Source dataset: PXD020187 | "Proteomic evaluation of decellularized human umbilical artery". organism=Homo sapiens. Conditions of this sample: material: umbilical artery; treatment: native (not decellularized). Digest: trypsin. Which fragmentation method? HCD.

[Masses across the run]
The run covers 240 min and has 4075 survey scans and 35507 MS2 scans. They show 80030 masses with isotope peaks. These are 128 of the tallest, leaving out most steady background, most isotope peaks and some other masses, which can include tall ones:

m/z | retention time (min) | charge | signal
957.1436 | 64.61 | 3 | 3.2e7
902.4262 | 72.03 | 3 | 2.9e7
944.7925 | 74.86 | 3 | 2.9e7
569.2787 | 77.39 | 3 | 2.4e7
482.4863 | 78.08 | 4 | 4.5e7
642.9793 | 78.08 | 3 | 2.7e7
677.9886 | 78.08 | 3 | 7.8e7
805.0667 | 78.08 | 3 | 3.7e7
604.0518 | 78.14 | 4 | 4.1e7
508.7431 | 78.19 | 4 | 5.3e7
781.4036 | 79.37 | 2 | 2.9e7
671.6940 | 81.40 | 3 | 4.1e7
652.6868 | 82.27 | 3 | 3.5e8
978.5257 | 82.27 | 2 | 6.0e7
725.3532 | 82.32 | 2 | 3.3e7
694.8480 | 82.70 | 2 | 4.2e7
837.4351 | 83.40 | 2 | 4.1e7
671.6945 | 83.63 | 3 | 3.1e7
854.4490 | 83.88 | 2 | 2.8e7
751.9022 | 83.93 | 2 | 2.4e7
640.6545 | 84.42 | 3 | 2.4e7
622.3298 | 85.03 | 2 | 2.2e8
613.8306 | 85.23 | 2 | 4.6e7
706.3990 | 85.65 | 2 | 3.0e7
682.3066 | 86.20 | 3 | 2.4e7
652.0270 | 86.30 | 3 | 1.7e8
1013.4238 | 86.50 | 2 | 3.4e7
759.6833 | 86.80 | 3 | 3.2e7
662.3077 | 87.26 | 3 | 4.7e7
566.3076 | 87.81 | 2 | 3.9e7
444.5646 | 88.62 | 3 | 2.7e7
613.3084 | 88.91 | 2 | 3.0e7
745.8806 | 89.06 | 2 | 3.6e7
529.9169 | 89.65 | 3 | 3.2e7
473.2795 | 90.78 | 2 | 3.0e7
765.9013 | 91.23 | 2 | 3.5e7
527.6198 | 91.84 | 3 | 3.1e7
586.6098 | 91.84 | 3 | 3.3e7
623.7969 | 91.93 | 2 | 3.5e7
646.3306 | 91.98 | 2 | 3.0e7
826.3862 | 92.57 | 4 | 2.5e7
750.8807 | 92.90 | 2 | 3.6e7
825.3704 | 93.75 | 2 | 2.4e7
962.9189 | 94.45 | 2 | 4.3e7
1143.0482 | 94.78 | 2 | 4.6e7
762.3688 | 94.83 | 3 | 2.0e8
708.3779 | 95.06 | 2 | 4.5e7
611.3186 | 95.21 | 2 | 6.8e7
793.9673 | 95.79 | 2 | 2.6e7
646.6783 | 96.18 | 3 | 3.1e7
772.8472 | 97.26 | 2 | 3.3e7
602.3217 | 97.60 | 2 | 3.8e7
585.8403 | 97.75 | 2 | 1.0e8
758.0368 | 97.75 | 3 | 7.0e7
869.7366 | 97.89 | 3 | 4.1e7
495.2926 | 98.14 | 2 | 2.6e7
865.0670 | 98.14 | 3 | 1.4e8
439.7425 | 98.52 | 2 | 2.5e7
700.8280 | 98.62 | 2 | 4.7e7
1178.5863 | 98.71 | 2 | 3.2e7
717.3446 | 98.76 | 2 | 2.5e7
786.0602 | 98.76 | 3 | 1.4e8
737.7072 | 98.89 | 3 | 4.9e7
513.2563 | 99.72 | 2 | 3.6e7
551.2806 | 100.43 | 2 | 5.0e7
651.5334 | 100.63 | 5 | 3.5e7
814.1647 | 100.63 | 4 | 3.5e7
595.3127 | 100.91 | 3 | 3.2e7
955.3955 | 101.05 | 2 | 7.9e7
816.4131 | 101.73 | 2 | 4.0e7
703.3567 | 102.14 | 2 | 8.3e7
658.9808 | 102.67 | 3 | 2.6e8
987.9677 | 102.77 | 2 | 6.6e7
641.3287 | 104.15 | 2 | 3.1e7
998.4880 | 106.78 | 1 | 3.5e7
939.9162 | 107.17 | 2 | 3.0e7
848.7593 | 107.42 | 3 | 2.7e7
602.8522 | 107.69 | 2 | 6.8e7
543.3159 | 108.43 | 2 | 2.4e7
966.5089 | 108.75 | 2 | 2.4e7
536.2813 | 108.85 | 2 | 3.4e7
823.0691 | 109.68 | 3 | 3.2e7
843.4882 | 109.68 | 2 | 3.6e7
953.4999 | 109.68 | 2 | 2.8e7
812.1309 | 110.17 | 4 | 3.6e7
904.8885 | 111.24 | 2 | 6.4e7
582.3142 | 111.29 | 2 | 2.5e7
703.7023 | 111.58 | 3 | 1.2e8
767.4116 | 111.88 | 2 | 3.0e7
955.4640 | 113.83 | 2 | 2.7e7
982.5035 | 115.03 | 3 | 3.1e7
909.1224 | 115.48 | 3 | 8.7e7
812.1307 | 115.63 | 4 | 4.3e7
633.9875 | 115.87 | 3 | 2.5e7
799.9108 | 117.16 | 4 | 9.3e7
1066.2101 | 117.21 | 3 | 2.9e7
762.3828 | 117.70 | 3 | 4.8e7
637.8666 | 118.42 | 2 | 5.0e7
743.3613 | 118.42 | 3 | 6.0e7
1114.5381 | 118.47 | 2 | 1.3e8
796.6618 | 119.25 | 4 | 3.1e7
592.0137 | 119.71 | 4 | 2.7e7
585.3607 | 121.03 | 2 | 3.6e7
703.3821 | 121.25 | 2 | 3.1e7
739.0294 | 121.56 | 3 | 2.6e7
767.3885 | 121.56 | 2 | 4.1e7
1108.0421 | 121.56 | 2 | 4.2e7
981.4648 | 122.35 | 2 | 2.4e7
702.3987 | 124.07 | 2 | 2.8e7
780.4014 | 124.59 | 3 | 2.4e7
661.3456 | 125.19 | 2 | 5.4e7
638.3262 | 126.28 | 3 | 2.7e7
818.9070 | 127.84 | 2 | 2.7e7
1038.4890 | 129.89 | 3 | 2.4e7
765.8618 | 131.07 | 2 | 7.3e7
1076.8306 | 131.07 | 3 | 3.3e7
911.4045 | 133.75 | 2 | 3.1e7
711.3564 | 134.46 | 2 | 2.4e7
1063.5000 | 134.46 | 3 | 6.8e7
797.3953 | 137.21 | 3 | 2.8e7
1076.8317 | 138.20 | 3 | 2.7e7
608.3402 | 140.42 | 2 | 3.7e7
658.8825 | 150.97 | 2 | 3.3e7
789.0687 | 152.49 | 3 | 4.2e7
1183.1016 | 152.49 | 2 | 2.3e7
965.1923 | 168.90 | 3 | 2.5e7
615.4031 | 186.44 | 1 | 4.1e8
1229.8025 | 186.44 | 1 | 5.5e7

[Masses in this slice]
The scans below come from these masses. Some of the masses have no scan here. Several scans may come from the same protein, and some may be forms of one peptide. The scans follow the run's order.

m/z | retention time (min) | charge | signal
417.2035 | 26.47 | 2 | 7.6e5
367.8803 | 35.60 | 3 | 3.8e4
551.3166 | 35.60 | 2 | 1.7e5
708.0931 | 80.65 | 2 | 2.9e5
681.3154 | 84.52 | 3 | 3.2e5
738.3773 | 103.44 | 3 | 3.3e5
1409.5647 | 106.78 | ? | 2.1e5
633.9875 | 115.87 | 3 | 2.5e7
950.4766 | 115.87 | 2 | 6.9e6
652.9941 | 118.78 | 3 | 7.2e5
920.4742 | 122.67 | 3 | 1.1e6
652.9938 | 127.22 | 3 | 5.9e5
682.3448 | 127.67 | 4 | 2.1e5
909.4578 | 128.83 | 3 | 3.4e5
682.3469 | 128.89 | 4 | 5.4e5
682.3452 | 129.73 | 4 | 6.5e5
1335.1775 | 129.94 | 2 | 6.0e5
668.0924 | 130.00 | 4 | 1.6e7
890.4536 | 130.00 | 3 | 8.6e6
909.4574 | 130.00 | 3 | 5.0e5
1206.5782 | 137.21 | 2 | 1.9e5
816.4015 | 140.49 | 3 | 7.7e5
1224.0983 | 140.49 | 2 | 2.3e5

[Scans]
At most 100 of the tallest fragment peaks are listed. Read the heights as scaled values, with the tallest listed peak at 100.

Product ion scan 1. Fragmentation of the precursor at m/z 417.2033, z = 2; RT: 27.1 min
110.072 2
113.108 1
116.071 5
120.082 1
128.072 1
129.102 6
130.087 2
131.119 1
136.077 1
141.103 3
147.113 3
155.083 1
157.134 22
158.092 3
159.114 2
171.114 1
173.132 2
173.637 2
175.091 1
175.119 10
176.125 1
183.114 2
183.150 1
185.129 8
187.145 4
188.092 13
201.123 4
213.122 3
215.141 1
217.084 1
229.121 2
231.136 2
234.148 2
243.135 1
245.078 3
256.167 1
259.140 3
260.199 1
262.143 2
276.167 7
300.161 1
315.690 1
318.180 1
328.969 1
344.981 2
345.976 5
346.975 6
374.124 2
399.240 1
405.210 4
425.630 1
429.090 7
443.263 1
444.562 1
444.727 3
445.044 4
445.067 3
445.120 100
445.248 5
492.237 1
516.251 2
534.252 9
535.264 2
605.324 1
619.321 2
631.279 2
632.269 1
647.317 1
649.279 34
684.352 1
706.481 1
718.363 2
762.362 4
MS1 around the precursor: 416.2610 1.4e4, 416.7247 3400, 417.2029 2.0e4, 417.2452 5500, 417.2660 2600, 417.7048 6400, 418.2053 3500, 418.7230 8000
Peak annotations: y1 175.12, y2 276.17, y3 405.21, y4 534.25, y5 649.28, y6 762.36, b2 185.13, y1-NH3 158.09, y2-NH3 259.14, a2 157.13
Peptide call: ALDEETR
Conf.: confident, 99%

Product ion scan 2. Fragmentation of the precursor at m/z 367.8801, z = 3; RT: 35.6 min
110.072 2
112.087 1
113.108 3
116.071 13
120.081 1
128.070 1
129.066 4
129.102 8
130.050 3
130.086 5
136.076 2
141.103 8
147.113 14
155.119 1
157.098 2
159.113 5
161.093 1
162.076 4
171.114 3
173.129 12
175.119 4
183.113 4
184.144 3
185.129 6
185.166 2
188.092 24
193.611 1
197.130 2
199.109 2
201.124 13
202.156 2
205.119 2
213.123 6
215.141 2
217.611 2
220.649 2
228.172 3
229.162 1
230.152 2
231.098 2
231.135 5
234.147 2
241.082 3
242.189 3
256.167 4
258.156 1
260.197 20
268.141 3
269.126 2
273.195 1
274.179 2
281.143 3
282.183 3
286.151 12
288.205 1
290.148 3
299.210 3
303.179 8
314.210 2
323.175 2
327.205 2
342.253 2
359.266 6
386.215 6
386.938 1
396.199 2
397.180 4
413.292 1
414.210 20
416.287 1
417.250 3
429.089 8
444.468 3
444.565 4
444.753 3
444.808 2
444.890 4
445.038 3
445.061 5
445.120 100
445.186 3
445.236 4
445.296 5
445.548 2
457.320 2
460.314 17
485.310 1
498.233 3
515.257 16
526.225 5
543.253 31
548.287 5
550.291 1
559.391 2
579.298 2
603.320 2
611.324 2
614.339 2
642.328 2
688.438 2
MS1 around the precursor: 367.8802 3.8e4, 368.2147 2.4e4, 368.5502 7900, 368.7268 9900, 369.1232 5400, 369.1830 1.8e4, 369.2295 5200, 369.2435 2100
Peak annotations: y1 147.11, y2 260.20, y3 359.27, y4 460.31, b2 286.15, b3 414.21, b4 543.25, b5 642.33, y1-H2O 129.10, y1-NH3 130.09, y2-H2O 242.19, b2-H2O 268.14, b2-NH3 269.13, b3-H2O 396.20, b3-NH3 397.18, b4-NH3 526.23, a2 258.16, a3 386.22, a4 515.26, int. TVL 314.21, imm(R-NH3) 112.09
Peptide call: REQEVTVLK
Conf.: confident, 99%

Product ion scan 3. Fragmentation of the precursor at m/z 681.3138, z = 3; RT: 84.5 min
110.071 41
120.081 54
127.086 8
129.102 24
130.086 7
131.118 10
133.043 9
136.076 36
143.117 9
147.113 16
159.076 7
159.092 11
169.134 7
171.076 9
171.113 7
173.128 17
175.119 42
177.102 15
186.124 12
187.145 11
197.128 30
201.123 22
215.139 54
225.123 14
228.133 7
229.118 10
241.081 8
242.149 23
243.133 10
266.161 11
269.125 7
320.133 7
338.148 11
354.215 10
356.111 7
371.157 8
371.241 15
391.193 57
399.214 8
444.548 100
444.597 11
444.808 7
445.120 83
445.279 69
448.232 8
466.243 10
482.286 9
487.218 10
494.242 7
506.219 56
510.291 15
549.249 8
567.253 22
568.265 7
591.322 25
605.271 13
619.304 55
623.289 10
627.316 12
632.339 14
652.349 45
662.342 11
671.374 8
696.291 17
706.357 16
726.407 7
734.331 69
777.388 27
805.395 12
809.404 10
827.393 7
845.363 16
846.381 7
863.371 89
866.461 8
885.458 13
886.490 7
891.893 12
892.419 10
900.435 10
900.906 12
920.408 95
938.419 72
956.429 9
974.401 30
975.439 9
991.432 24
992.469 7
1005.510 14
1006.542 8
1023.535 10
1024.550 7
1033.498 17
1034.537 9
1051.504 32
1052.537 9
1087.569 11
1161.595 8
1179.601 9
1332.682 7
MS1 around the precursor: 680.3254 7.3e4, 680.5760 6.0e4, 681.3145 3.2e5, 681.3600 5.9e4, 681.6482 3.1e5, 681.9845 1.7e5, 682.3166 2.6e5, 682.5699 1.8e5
Peak annotations: y1 175.12, y3 391.19, y4 506.22, y5 619.30, y6 734.33, y7 863.37, y8 991.43, b2 243.13, b8 938.42, b9 1051.50, y7-H2O 845.36, y8-NH3 974.40, y8-H2O^2 487.22, y15-NH3^2 891.89, b2-H2O 225.12, b5-H2O 605.27, b8-H2O 920.41, b9-H2O 1033.50, a2 215.14, int. IS-CO 173.13, int. IS 201.12, int. DL 229.12, int. LQ 242.15, imm(H) 110.07
Peptide call: ELEGH[+57.0215]ISDLQEDLDSER
Conf.: leaning, 65%
Runners-up: ELE[+57.0215]GHISDLQEDLDSER - doubtful, 10%
The peaks do not settle the modification site.

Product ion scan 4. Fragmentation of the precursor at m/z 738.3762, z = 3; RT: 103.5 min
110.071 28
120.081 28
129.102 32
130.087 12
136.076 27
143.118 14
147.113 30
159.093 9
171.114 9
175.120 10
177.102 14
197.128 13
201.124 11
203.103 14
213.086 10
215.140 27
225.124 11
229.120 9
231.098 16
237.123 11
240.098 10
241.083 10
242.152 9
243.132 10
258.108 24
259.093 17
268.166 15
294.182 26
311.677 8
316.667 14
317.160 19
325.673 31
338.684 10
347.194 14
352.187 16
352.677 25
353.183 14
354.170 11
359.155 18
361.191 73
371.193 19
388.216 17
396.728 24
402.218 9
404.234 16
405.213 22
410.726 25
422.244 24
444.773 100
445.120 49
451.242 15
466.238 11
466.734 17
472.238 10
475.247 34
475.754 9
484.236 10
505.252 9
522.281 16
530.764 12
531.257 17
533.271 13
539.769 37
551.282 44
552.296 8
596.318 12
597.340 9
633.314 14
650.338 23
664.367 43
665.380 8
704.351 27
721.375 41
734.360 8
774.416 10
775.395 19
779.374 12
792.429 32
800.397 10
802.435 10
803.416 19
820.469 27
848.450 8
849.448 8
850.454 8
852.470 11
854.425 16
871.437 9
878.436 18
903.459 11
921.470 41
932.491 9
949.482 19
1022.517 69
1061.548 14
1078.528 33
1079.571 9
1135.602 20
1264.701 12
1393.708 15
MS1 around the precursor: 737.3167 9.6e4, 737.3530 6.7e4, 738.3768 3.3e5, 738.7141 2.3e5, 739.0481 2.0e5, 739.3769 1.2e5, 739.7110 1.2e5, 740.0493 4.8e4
Peak annotations: y1 147.11, y2 294.18, y3 422.24, y4 551.28, y5 664.37, y6 792.43, y7 921.47, y8 1022.52, y9 1135.60, b3 451.24, b4 522.28, b5 650.34, b5^2 325.67, b6 721.38, b6^2 361.19, b7^2 410.73, b8 949.48, b8^2 475.25, b9 1078.53, b9^2 539.77, y1-H2O 129.10, y1-NH3 130.09, y3-NH3 405.21, y4-H2O 533.27, y6-H2O 774.42, y7-H2O 903.46, b4-NH3 505.25, b5-NH3 633.31, b5-H2O^2 316.67, b5-NH3^2 317.16, b6-NH3 704.35, b6-H2O^2 352.19, b6-NH3^2 352.68, b7-H2O 802.44, b7-NH3 803.42, b8-H2O^2 466.24, b8-NH3^2 466.73, b9-H2O^2 530.76, b9-NH3^2 531.26, int. AV-CO 143.12, int. AV 171.11, int. LT-H2O 197.13, int. VE-CO 201.12, int. TE-CO 203.10, int. TE-H2O 213.09, int. LT 215.14, int. EL-H2O 225.12, int. VE 229.12, int. TE 231.10, int. EQ-H2O 240.10, int. EE-H2O 241.08, int. QL 242.15, int. EL 243.13, int. EQ 258.11, int. EE 259.09, int. EQL-H2O 353.18, int. TEQ 359.16, int. EQL 371.19, int. LTEQ 472.24, imm(H) 110.07, imm(F) 120.08
Peptide call: [+57.0215]-QKHAQAVEELTEQLEQFK
Conf.: tentative, 50%
Runners-up: QK[+57.0215]HAQAVEELTEQLEQFK - doubtful, 15%; QKH[+57.0215]AQAVEELTEQLEQFK - doubtful, 10%
The peaks do not settle the modification site.

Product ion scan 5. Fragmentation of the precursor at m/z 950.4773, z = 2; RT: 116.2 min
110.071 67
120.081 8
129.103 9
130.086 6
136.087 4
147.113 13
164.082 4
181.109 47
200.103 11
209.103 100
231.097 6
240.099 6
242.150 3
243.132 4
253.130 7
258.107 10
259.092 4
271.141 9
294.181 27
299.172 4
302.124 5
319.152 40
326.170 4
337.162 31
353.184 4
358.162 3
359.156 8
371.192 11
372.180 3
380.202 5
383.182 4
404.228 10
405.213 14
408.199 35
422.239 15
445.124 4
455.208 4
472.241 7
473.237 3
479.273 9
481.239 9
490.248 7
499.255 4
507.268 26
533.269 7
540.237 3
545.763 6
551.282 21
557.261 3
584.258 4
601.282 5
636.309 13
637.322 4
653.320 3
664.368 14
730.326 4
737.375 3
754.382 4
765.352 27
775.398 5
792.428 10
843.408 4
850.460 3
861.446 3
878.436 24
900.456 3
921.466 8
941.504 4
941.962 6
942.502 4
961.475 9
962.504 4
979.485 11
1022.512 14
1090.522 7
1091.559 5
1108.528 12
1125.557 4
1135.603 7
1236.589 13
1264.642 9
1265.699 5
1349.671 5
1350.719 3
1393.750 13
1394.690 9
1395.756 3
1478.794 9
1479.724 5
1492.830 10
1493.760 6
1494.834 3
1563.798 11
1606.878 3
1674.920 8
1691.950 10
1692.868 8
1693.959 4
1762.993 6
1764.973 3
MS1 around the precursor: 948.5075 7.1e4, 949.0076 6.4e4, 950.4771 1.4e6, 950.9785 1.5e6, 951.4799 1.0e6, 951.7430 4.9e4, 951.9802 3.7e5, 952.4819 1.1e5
Peak annotations: y1 147.11, y2 294.18, y3 422.24, y4 551.28, y5 664.37, y6 792.43, y7 921.47, y8 1022.51, y9 1135.60, y10 1264.64, y13 1563.80, b2 209.10, b3 337.16, b4 408.20, b5 507.27, b6 636.31, b7 765.35, b8 878.44, b9 979.49, b9^2 490.25, b10 1108.53, b11 1236.59, b12 1349.67, y1-H2O 129.10, y1-NH3 130.09, y3-H2O 404.23, y3-NH3 405.21, y4-H2O 533.27, y6-NH3 775.40, b3-H2O 319.15, b9-H2O 961.48, b9-H2O^2 481.24, b10-H2O 1090.52, b10-H2O^2 545.76, a2 181.11, a4 380.20, a5 479.27, precursor-NH3^2 941.96, int. AQ 200.10, int. TE 231.10, int. EQ-H2O 240.10, int. QL 242.15, int. EL 243.13, int. EQ 258.11, int. EE 259.09, int. AQA 271.14, int. QAV 299.17, int. EQL-H2O 353.18, int. VEE 358.16, int. TEQ 359.16, int. EQL 371.19, int. LTEQ 472.24, int. QLEQ 499.26, imm(H) 110.07, imm(F) 120.08
Peptide call: HAQAVEELTEQLEQFK
Conf.: confident, 99%

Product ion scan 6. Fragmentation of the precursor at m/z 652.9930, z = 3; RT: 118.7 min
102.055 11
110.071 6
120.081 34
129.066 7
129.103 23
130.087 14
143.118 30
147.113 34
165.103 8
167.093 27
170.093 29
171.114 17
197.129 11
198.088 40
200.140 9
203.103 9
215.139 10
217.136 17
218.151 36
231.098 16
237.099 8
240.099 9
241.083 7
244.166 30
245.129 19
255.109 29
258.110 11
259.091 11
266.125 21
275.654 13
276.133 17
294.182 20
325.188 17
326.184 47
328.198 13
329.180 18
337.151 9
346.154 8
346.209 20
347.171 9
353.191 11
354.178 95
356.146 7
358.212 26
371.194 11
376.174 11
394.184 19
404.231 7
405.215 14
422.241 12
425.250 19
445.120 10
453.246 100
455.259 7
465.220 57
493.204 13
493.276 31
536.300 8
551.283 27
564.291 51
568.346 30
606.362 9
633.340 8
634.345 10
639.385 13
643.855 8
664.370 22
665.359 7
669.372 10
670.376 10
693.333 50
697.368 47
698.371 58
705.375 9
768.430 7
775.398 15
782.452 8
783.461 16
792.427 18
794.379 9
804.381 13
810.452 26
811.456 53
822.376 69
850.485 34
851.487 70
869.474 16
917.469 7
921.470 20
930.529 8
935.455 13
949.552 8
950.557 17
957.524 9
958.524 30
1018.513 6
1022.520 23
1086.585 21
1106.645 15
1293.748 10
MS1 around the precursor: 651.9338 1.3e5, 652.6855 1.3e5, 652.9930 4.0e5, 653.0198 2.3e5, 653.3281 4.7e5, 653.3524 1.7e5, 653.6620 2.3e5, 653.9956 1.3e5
Peak annotations: y1 147.11, y2 294.18, y3 422.24, y4 551.28, y5 664.37, y6 792.43, y7 921.47, y8 1022.52, b2 266.13, b3 394.18, b4 465.22, b5 564.29, b6 693.33, b6^2 347.17, b7 822.38, b8 935.46, y1-H2O 129.10, y1-NH3 130.09, y3-H2O 404.23, y3-NH3 405.22, y6-NH3 775.40, b3-H2O 376.17, a1 167.09, a5 536.30, a7 794.38, int. EQL 371.19, imm(E) 102.06, imm(H) 110.07, imm(F) 120.08
Peptide call: [+57.0215]-HAQAVEELTEQLEQFK
Conf.: tentative, 45%
Runners-up: H[+57.0215]AQAVEELTEQLEQFK - doubtful, 25%
The peaks do not settle the modification site.

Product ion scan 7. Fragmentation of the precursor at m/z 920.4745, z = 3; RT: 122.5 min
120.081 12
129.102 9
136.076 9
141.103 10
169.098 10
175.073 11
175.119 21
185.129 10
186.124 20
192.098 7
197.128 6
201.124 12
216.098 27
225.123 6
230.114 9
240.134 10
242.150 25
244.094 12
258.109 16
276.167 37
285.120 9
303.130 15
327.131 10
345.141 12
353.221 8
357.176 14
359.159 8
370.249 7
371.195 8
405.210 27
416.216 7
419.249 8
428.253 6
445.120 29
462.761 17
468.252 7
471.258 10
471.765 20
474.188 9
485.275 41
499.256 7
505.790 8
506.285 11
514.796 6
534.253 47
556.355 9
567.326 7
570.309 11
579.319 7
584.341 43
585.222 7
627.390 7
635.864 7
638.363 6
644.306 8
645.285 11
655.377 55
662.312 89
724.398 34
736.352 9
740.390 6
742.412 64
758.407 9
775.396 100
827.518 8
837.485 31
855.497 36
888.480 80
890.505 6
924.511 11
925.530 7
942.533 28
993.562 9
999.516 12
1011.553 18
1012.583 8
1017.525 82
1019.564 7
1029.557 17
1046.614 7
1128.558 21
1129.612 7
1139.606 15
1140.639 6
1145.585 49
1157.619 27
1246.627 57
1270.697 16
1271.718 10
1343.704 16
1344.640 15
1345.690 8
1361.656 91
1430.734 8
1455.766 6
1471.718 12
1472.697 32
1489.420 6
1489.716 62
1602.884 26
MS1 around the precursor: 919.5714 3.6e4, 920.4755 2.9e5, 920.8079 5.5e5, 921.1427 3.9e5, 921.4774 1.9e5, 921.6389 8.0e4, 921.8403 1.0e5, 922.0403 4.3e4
Peak annotations: y1 175.12, y2 276.17, y3 405.21, y4 534.25, y5 662.31, y6 775.40, y7 888.48, y8 1017.53, y9 1145.59, y10 1246.63, y11 1361.66, y12 1489.72, b2 242.15, b3 370.25, b4 485.28, b5 584.34, b6 655.38, b7 742.41, b8 855.50, b8^2 428.25, b9 942.53, b9^2 471.77, b10 1029.56, b11 1157.62, b11^2 579.32, b12 1270.70, y5-H2O 644.31, y5-NH3 645.29, y8-H2O 999.52, y9-NH3 1128.56, y11-NH3 1344.64, y12-H2O 1471.72, y12-NH3 1472.70, y12-H2O^2 736.35, b3-NH3 353.22, b4-NH3 468.25, b7-H2O 724.40, b8-H2O 837.49, b8-H2O^2 419.25, b9-H2O 924.51, b9-H2O^2 462.76, b10-H2O 1011.55, b11-H2O 1139.61, b11-H2O^2 570.31, int. SS 175.07, int. SL 201.12, int. SQ 216.10, int. TQ 230.11, int. QD 244.09, int. QE 258.11, int. SSQ-H2O 285.12, int. SSQ 303.13, int. QDT-H2O 327.13, int. QDT 345.14, int. LQD 357.18, int. TQE 359.16, int. QEL 371.20, int. LSSQ 416.22
Peptide call: [+57.0215]-LAKDVASLSSQLQDTQELLQEETR
Conf.: leaning, 70%

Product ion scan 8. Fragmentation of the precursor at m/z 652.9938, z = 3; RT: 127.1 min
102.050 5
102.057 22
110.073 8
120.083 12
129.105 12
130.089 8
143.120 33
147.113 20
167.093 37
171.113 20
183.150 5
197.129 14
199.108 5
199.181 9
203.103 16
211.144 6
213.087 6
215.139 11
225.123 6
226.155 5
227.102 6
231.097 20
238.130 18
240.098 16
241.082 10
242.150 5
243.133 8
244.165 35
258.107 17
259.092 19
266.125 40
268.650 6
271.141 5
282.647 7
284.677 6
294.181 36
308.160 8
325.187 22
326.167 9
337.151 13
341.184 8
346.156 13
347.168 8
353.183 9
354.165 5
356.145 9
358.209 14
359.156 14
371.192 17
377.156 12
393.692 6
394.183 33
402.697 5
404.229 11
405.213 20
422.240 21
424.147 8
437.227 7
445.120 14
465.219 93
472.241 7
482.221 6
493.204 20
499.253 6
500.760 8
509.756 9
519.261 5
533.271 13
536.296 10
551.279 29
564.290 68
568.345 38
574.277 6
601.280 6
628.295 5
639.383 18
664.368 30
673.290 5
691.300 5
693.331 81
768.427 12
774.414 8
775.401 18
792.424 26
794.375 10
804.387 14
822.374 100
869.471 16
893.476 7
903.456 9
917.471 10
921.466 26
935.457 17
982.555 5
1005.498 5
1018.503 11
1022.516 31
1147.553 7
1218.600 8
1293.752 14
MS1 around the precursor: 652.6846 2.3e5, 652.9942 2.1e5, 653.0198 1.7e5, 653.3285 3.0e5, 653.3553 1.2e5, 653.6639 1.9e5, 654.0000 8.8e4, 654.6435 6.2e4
Peak annotations: y1 147.11, y2 294.18, y3 422.24, y4 551.28, y5 664.37, y6 792.42, y7 921.47, y8 1022.52, b2 266.13, b3 394.18, b4 465.22, b5 564.29, b5^2 282.65, b6 693.33, b6^2 347.17, b7 822.37, b8 935.46, y1-NH3 130.09, y3-H2O 404.23, y3-NH3 405.21, y4-H2O 533.27, y6-H2O 774.41, y6-NH3 775.40, y7-H2O 903.46, y8-NH3 1005.50, b3-NH3 377.16, b9-H2O 1018.50, b9-H2O^2 509.76, b10-H2O^2 574.28, a1 167.09, a2 238.13, a4 437.23, a5 536.30, a7 794.38, int. AV 171.11, int. LT-H2O 197.13, int. TE-CO 203.10, int. TE-H2O 213.09, int. LT 215.14, int. EL-H2O 225.12, int. TE 231.10, int. EQ-H2O 240.10, int. EE-H2O 241.08, int. QL 242.15, int. EL 243.13, int. EQ 258.11, int. EE 259.09, int. AQA 271.14, int. EQL-H2O 353.18, int. TEQ 359.16, int. EQL 371.19, int. LTEQ 472.24, int. QLEQ 499.25, imm(H) 110.07, imm(F) 120.08
Peptide call: H[+57.0215]AQAVEELTEQLEQFK
Conf.: tentative, 40%
Runners-up: [+57.0215]-HAQAVEELTEQLEQFK - doubtful, 35%
The peaks do not settle the modification site.

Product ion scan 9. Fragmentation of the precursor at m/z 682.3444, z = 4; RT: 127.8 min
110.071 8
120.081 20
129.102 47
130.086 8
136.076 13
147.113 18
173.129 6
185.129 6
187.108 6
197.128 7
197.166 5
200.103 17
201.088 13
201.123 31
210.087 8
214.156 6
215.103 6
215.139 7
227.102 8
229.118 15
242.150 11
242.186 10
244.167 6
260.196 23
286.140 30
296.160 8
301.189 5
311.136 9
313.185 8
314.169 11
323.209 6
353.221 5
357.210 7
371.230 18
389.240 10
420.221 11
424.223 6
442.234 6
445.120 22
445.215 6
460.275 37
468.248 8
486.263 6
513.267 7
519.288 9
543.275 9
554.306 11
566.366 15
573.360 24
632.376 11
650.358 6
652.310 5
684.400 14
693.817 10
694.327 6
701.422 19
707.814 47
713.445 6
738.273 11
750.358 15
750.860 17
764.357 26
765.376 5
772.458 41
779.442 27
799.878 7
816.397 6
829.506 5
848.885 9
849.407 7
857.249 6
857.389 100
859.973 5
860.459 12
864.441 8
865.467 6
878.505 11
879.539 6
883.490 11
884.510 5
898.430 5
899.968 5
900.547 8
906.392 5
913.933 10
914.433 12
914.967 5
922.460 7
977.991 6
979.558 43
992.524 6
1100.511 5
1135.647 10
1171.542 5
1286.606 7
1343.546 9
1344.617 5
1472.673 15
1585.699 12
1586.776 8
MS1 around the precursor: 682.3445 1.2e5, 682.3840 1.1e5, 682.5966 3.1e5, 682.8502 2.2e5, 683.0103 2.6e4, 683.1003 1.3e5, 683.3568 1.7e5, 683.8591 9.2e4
Peak annotations: y1 147.11, y2 260.20, y3 389.24, y4 460.28, y5 573.36, y6 701.42, y7 772.46, b2 242.19, b3 371.23, b5 543.28, b12^2 707.81, b13^2 764.36, b14^2 799.88, b15^2 857.39, b16^2 913.93, b17^3 652.31, y1-H2O 129.10, y1-NH3 130.09, y6-NH3 684.40, y8-NH3 883.49, b3-H2O 353.22, b15-NH3^2 848.89, int. IAE-H2O 296.16, int. QIA 313.19, int. IAE 314.17, imm(H) 110.07, imm(F) 120.08, b16^2 13C 914.43
Peptide call: KLEGDASDFH[+57.0215]EQIADLQAQIAELK
Conf.: tentative, 50%
Runners-up: KLEGDASDFHE[+57.0215]QIADLQAQIAELK - doubtful, 15%; KLEGDASD[+57.0215]FHEQIADLQAQIAELK - doubtful, 5%
The peaks do not settle the modification site.

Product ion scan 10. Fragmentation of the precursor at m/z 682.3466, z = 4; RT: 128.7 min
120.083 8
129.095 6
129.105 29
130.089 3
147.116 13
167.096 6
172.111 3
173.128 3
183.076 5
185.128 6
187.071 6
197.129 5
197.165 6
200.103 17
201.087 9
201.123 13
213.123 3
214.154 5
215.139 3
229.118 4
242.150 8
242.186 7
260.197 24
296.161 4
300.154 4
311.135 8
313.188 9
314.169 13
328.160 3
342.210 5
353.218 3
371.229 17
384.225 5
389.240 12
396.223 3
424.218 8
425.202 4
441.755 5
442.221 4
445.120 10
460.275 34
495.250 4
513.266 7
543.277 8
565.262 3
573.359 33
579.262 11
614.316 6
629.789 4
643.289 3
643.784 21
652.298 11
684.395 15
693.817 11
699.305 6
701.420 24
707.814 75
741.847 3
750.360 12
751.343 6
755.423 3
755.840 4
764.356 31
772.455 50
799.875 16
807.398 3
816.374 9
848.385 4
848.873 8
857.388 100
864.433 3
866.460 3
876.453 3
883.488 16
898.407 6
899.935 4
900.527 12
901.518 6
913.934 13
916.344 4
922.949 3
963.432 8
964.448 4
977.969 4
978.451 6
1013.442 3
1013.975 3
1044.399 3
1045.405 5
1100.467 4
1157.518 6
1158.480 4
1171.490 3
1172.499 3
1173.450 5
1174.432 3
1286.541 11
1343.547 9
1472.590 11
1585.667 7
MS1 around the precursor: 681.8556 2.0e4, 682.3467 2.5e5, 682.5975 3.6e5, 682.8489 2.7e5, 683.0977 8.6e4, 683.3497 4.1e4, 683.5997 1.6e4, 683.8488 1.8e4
Peak annotations: y1 147.12, y2 260.20, y3 389.24, y4 460.28, y5 573.36, y6 701.42, y7 772.46, b2 242.19, b3 371.23, b5 543.28, b6 614.32, b8 816.37, b9 963.43, b10 1157.52, b10^2 579.26, b11^2 643.78, b12^2 707.81, b13^2 764.36, b14^2 799.88, b15^2 857.39, b16^2 913.93, b17^2 977.97, y6-NH3 684.40, y6-H2O^2 342.21, y7-NH3 755.42, y8-NH3 883.49, y8-H2O^2 441.76, b3-H2O 353.22, b12-NH3^2 699.31, b13-NH3^2 755.84, b15-H2O^2 848.39, b15-NH3^2 848.87, int. AE-H2O 183.08, int. IA 185.13, int. EG 187.07, int. QA 200.10, int. AE 201.09, int. DL-CO 201.12, int. QI-CO 214.15, int. DL 229.12, int. QI 242.15, int. IAE-H2O 296.16, int. LEG 300.15, int. QIA 313.19, int. IAE 314.17, int. QAQ 328.16, int. AQIA 384.23, imm(F) 120.08
Peptide call: KLEGDASDFH[+57.0215]EQIADLQAQIAELK
Conf.: fairly confident, 90%

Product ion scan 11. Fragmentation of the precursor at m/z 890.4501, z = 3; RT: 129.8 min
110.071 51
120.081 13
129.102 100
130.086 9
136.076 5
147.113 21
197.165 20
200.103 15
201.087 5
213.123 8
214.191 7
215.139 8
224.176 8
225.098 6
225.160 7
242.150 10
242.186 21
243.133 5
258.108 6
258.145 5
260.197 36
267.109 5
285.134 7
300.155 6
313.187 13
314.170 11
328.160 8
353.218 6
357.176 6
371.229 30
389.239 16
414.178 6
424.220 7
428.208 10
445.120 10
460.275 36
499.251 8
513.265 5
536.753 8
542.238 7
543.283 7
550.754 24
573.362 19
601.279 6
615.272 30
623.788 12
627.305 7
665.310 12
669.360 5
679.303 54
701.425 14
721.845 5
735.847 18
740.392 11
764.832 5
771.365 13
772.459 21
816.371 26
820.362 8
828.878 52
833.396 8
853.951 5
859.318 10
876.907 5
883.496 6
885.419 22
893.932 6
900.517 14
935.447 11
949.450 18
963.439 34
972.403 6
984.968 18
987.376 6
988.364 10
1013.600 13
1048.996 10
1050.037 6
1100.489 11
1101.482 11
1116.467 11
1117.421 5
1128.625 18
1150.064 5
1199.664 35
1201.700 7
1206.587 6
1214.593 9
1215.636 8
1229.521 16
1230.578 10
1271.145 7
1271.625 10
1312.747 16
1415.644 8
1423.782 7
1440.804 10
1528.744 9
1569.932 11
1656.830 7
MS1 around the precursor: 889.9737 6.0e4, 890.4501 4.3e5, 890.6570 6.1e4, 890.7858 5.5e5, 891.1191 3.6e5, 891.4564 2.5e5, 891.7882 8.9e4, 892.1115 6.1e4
Relative to scan 10, this peptide measures about 57.03 Da lighter. The peaks in common include scan 10's b9, y1, y2, y3, y4, y5, y6 and y7. Moved by the same mass, divided by the ion's charge: scan 10's b10^2 to 550.75, b11^2 to 615.27, b12^2 to 679.30, b13^2 to 735.85, b14^2 to 771.37.
Peak annotations: y1 147.11, y2 260.20, y3 389.24, y4 460.28, y5 573.36, y6 701.43, y7 772.46, y8 900.52, y9 1013.60, y10 1128.63, y11 1199.66, y12 1312.75, y13 1440.80, y15^2 853.95, y21^2 1150.06, y22^2 1214.59, b2 242.19, b3 371.23, b5 543.28, b8 816.37, b9 963.44, b10^2 550.75, b11^2 615.27, b12^2 679.30, b13^2 735.85, b14^2 771.37, b15^2 828.88, b16^2 885.42, b17^2 949.45, b18^2 984.97, b19^2 1049.00, y1-H2O 129.10, y1-NH3 130.09, y8-NH3 883.50, y13-NH3 1423.78, b2-H2O 224.18, b2-NH3 225.16, b3-H2O 353.22, b10-NH3^2 542.24, b15-NH3^2 820.36, b16-NH3^2 876.91, a2 214.19, a9 935.45, int. QA 200.10, int. AE 201.09, int. LE-CO 215.14, int. QI 242.15, int. LE 243.13, int. EQ 258.11, int. HE 267.11, int. FH 285.13, int. LEG 300.16, int. QIA 313.19, int. IAE 314.17, int. QAQ 328.16, int. DLQ 357.18, int. FHE 414.18, imm(H) 110.07, imm(F) 120.08
Peptide call: KLEGDASDFHEQIADLQAQIAELK
Conf.: confident, 99%

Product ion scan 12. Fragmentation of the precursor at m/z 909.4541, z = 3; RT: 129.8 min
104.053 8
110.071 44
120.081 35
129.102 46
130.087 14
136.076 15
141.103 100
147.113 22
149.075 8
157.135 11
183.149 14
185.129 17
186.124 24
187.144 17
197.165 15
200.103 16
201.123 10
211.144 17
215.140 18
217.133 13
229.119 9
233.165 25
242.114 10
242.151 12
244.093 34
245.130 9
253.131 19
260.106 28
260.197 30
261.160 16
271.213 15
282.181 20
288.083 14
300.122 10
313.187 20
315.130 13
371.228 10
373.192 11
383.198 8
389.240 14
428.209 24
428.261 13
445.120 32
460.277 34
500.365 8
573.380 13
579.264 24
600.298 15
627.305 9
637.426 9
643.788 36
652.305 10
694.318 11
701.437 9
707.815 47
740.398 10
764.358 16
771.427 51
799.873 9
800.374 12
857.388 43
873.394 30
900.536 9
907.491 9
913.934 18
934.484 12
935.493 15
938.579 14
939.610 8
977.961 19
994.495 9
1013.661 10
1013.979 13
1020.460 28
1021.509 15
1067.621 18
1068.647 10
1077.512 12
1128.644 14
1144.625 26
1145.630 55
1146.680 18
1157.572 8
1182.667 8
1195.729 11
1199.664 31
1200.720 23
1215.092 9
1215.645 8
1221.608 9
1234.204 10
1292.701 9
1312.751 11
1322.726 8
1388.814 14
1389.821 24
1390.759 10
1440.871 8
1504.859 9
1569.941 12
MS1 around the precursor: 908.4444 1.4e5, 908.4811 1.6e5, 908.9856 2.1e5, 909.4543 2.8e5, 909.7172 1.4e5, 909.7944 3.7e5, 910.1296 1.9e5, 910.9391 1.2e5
Same neutral mass as scan 10, in a different charge state. A modification may sit on another residue here, which would move the fragments between the two sites. Recurring here: scan 10's b14^2, b15^2, b16^2, b17^2, y1, y2, y3 and y4.
Peak annotations: y1 147.11, y2 260.20, y3 389.24, y4 460.28, y11 1199.66, y12 1312.75, b5 600.30, b8 873.39, b9 1020.46, b10^2 579.26, b11^2 643.79, b12^2 707.82, b13^2 764.36, b14^2 799.87, b15^2 857.39, b16^2 913.93, b17^2 977.96, b19^2 1077.51, y1-H2O 129.10, y1-NH3 130.09, y3-H2O 371.23, b2-NH3 282.18, b2-H2O^2 141.10, a2 271.21, int. GDA 244.09, int. QIA 313.19, imm(H) 110.07, imm(F) 120.08, b14^2 13C 800.37
Peptide call: K[+57.0215]LEGDASDFHEQIADLQAQIAELK
Conf.: tentative, 50%
Runners-up: [+57.0215]-KLEGDASDFHEQIADLQAQIAELK - doubtful, 35%
The peaks do not settle the modification site.

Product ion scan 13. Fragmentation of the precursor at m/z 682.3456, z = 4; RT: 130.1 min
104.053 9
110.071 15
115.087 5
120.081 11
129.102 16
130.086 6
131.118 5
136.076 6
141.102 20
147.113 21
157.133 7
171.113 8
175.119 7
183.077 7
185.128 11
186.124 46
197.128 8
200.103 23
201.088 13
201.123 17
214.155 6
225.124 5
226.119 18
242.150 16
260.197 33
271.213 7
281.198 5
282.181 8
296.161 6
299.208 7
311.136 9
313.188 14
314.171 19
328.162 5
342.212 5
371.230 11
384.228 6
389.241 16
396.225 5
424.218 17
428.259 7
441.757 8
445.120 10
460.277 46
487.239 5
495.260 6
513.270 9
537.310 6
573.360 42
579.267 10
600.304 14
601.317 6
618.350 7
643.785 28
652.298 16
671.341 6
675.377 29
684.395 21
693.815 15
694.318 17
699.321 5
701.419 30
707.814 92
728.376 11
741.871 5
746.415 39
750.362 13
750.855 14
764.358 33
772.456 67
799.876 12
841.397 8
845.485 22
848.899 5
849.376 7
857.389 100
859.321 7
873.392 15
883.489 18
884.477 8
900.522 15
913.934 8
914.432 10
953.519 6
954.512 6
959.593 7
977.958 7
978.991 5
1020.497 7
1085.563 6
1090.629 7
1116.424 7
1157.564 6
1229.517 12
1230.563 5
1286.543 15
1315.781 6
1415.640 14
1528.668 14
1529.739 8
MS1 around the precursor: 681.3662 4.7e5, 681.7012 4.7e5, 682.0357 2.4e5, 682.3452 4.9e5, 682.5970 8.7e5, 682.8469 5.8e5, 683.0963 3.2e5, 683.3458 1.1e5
Peak annotations: y1 147.11, y2 260.20, y3 389.24, y4 460.28, y5 573.36, y6 701.42, y7 772.46, y8 900.52, b2 299.21, b5 600.30, b6 671.34, b8 873.39, b10^2 579.27, b11^2 643.79, b12^2 707.81, b13^2 764.36, b14^2 799.88, b15^2 857.39, b16^2 913.93, b17^2 977.96, y1-H2O 129.10, y1-NH3 130.09, y3-H2O 371.23, y6-NH3 684.40, y6-H2O^2 342.21, y8-NH3 883.49, y8-H2O^2 441.76, b2-H2O 281.20, b2-NH3 282.18, b2-H2O^2 141.10, a2 271.21, int. IA-CO 157.13, int. AE-H2O 183.08, int. IA 185.13, int. QA 200.10, int. AE 201.09, int. QI-CO 214.16, int. QI 242.15, int. IAE-H2O 296.16, int. QIA 313.19, int. IAE 314.17, int. QAQ 328.16, imm(H) 110.07, imm(F) 120.08, b16^2 13C 914.43
Peptide call: K[+57.0215]LEGDASDFHEQIADLQAQIAELK
Conf.: tentative, 50%
Runners-up: [+57.0215]-KLEGDASDFHEQIADLQAQIAELK - tentative, 40%
The peaks do not settle the modification site.

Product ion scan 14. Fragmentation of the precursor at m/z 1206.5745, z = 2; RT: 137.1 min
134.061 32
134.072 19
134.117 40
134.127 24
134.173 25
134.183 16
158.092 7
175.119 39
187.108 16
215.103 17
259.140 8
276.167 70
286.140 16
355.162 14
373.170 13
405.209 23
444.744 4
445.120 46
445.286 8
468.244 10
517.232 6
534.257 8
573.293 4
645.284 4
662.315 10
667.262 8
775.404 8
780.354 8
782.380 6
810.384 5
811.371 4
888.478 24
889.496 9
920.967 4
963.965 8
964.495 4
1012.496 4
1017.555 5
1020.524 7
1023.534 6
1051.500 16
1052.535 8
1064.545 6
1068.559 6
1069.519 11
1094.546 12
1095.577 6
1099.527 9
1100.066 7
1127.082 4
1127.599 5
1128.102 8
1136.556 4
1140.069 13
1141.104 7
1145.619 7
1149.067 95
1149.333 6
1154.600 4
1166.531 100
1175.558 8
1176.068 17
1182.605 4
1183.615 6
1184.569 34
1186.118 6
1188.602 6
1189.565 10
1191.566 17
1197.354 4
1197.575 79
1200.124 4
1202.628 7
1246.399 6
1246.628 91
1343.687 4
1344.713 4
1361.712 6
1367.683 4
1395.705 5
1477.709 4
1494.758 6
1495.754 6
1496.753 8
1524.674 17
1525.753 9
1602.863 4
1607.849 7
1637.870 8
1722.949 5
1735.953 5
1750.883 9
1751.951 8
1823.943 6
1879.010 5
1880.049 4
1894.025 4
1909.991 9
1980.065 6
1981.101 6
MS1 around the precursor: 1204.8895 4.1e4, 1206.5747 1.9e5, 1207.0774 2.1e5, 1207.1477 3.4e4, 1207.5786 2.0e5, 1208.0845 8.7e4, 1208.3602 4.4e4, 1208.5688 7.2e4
Peak annotations: y1 175.12, y2 276.17, y3 405.21, y4 534.26, y5 662.32, y7 888.48, y10 1246.63, y19^2 1099.53, y20^2 1149.07, b2 215.10, b3 286.14, b4 373.17, b6 573.29, b11 1166.53, b14 1524.67, y1-NH3 158.09, y2-NH3 259.14, y5-NH3 645.28, y20-H2O^2 1140.07, b4-H2O 355.16, b5-H2O 468.24, b10-NH3 1012.50, a2 187.11, precursor-H2O^2 1197.58
Peptide call: DVASLSSQLQDTQELLQEETR + a sodium ion in place of a proton (+21.982 Da) (site open)
Conf.: fairly confident, 90%

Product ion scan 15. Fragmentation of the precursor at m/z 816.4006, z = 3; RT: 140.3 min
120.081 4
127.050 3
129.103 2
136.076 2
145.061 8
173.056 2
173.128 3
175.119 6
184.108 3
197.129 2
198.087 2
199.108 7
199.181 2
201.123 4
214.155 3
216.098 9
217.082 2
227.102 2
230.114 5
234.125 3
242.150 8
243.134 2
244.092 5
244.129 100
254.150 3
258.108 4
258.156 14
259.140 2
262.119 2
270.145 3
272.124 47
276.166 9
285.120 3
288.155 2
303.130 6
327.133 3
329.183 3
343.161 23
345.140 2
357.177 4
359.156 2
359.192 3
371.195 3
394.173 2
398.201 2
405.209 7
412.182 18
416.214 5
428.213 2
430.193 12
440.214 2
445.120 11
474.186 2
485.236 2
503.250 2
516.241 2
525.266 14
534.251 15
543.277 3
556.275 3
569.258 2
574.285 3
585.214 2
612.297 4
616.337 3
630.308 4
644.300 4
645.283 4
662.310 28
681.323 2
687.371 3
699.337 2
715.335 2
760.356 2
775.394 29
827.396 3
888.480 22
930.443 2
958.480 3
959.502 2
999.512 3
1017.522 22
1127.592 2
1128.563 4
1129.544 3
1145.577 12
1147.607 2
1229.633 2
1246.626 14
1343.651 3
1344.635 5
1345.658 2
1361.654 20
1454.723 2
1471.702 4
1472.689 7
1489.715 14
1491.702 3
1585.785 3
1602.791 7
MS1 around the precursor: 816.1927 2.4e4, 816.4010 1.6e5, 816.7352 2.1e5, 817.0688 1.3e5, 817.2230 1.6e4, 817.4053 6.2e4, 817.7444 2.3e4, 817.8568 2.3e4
Relative to scan 14, the neutral mass is about 35.05 Da heavier. Shared peaks include scan 14's y1, y2, y3, y4, y5, y7 and y10.
Peak annotations: y1 175.12, y2 276.17, y3 405.21, y4 534.25, y5 662.31, y6 775.39, y7 888.48, y8 1017.52, y9 1145.58, y10 1246.63, y11 1361.65, y12 1489.72, y13 1602.79, b1 173.06, b2 272.12, b3 343.16, b4 430.19, b5 543.28, b6 630.31, b9 958.48, y2-H2O 258.16, y2-NH3 259.14, y4-H2O 516.24, y5-H2O 644.30, y5-NH3 645.28, y8-H2O 999.51, y11-H2O 1343.65, y11-NH3 1344.64, y12-H2O 1471.70, y12-NH3 1472.69, b4-H2O 412.18, b5-H2O 525.27, b6-H2O 612.30, b7-H2O 699.34, b8-H2O 827.40, a1 145.06, a2 244.13, int. SL-CO 173.13, int. SQ-H2O 198.09, int. SL 201.12, int. QL-CO 214.16, int. SQ 216.10, int. DT 217.08, int. TQ 230.11, int. QL 242.15, int. EL 243.13, int. QD 244.09, int. QE 258.11, int. SLS-H2O 270.15, int. SSQ-H2O 285.12, int. SLS 288.16, int. SSQ 303.13, int. SQL 329.18, int. QDT 345.14, int. LQD 357.18, int. TQE 359.16, int. ASLS 359.19, int. QEL 371.20, int. LSSQ 416.21, int. DTQE 474.19, int. QLQD 485.24
Peptide call: [+57.0215]-DVASLSSQLQDTQELLQEETR
Conf.: fairly confident, 85%

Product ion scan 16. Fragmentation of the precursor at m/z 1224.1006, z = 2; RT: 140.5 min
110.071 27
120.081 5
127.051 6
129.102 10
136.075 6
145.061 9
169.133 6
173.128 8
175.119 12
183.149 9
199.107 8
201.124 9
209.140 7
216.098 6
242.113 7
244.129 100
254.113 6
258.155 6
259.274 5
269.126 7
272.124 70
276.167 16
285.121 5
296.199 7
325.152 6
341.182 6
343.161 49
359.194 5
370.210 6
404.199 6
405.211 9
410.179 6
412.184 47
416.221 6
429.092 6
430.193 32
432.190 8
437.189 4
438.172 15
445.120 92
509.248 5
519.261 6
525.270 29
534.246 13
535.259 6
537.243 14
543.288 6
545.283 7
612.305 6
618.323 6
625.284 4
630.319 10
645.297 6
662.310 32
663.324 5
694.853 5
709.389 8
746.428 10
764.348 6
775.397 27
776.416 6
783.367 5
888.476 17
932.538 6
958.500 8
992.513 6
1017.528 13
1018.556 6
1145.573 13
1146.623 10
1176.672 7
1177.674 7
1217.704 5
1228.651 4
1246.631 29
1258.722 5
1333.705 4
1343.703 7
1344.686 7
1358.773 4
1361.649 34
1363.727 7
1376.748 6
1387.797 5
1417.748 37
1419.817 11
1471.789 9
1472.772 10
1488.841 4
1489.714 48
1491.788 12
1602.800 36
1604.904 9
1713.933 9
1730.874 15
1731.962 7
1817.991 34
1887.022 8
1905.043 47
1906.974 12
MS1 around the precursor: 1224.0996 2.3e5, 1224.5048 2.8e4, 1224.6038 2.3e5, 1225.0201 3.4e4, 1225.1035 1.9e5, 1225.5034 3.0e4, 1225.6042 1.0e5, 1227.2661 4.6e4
Same neutral mass as scan 15, at another charge and at about the same time. The peaks in common include that scan's y6, y7, y8, y9, y10, y11, y12 and y13.
Peak annotations: y1 175.12, y2 276.17, y3 405.21, y4 534.25, y5 662.31, y6 775.40, y7 888.48, y8 1017.53, y9 1145.57, y10 1246.63, y11 1361.65, y12 1489.71, y13 1602.80, y14 1730.87, b2 272.12, b3 343.16, b4 430.19, b6 630.32, b9 958.50, y2-H2O 258.16, b2-H2O 254.11, b3-H2O 325.15, b4-H2O 412.18, b5-H2O 525.27, b6-H2O 612.31, a1 145.06, a2 244.13, int. SL-CO 173.13, int. SL 201.12, int. SQ 216.10, int. ASLS 359.19, int. QLQ 370.21
Peptide call: [+57.0215]-DVASLSSQLQDTQELLQEETR
Conf.: leaning, 70%

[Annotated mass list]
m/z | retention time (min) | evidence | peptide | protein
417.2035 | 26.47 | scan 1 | ALDEETR | MYH11 (or a close relative)
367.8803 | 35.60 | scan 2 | REQEVTVLK | MYH11
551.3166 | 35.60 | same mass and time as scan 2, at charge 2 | REQEVTVLK | MYH11
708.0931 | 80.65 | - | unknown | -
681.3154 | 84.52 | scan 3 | ELEGH[+57.0215]ISDLQEDLDSER (uncertain) | MYH11, if the peptide is right
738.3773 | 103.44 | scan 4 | [+57.0215]-QKHAQAVEELTEQLEQFK (uncertain) | MYH11, if the peptide is right
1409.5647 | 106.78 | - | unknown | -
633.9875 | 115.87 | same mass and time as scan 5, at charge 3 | HAQAVEELTEQLEQFK | MYH11
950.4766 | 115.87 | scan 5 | HAQAVEELTEQLEQFK | MYH11
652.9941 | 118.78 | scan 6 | [+57.0215]-HAQAVEELTEQLEQFK (only a guess) | MYH11, if the peptide is right
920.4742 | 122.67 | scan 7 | [+57.0215]-LAKDVASLSSQLQDTQELLQEETR (uncertain) | MYH11, if the peptide is right
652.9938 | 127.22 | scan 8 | H[+57.0215]AQAVEELTEQLEQFK (only a guess) | MYH11, if the peptide is right
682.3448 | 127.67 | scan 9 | KLEGDASDFH[+57.0215]EQIADLQAQIAELK (only a guess) | MYH11, if the peptide is right
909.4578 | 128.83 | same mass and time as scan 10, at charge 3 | KLEGDASDFH[+57.0215]EQIADLQAQIAELK | MYH11
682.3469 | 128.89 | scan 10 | KLEGDASDFH[+57.0215]EQIADLQAQIAELK | MYH11
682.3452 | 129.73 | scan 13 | K[+57.0215]LEGDASDFHEQIADLQAQIAELK (site uncertain) | MYH11
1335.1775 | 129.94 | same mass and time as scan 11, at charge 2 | KLEGDASDFHEQIADLQAQIAELK | MYH11
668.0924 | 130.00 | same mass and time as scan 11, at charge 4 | KLEGDASDFHEQIADLQAQIAELK | MYH11
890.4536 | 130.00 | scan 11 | KLEGDASDFHEQIADLQAQIAELK | MYH11
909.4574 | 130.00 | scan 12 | K[+57.0215]LEGDASDFHEQIADLQAQIAELK (site uncertain) | MYH11
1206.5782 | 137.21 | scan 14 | DVASLSSQLQDTQELLQEETR with a sodium ion in place of a proton (+21.982 Da) (unlocalised) | MYH11
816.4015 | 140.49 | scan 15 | [+57.0215]-DVASLSSQLQDTQELLQEETR | MYH11
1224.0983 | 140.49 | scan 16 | [+57.0215]-DVASLSSQLQDTQELLQEETR (uncertain) | MYH11, if the peptide is right

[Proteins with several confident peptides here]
- Scans 1, 2, 5, 10, 11, 12, 13, 14 and 15: 5 peptides of Myosin-11 (MYH11, P35749). These scans cover residues 1059-1082, 1172-1180, 1182-1188, 1201-1216 and 1309-1329 of its 1972 residues. 1 of the peptides could also come from a close relative. Scans 3, 4, 6, 7, 8, 9 and 16 may belong here too.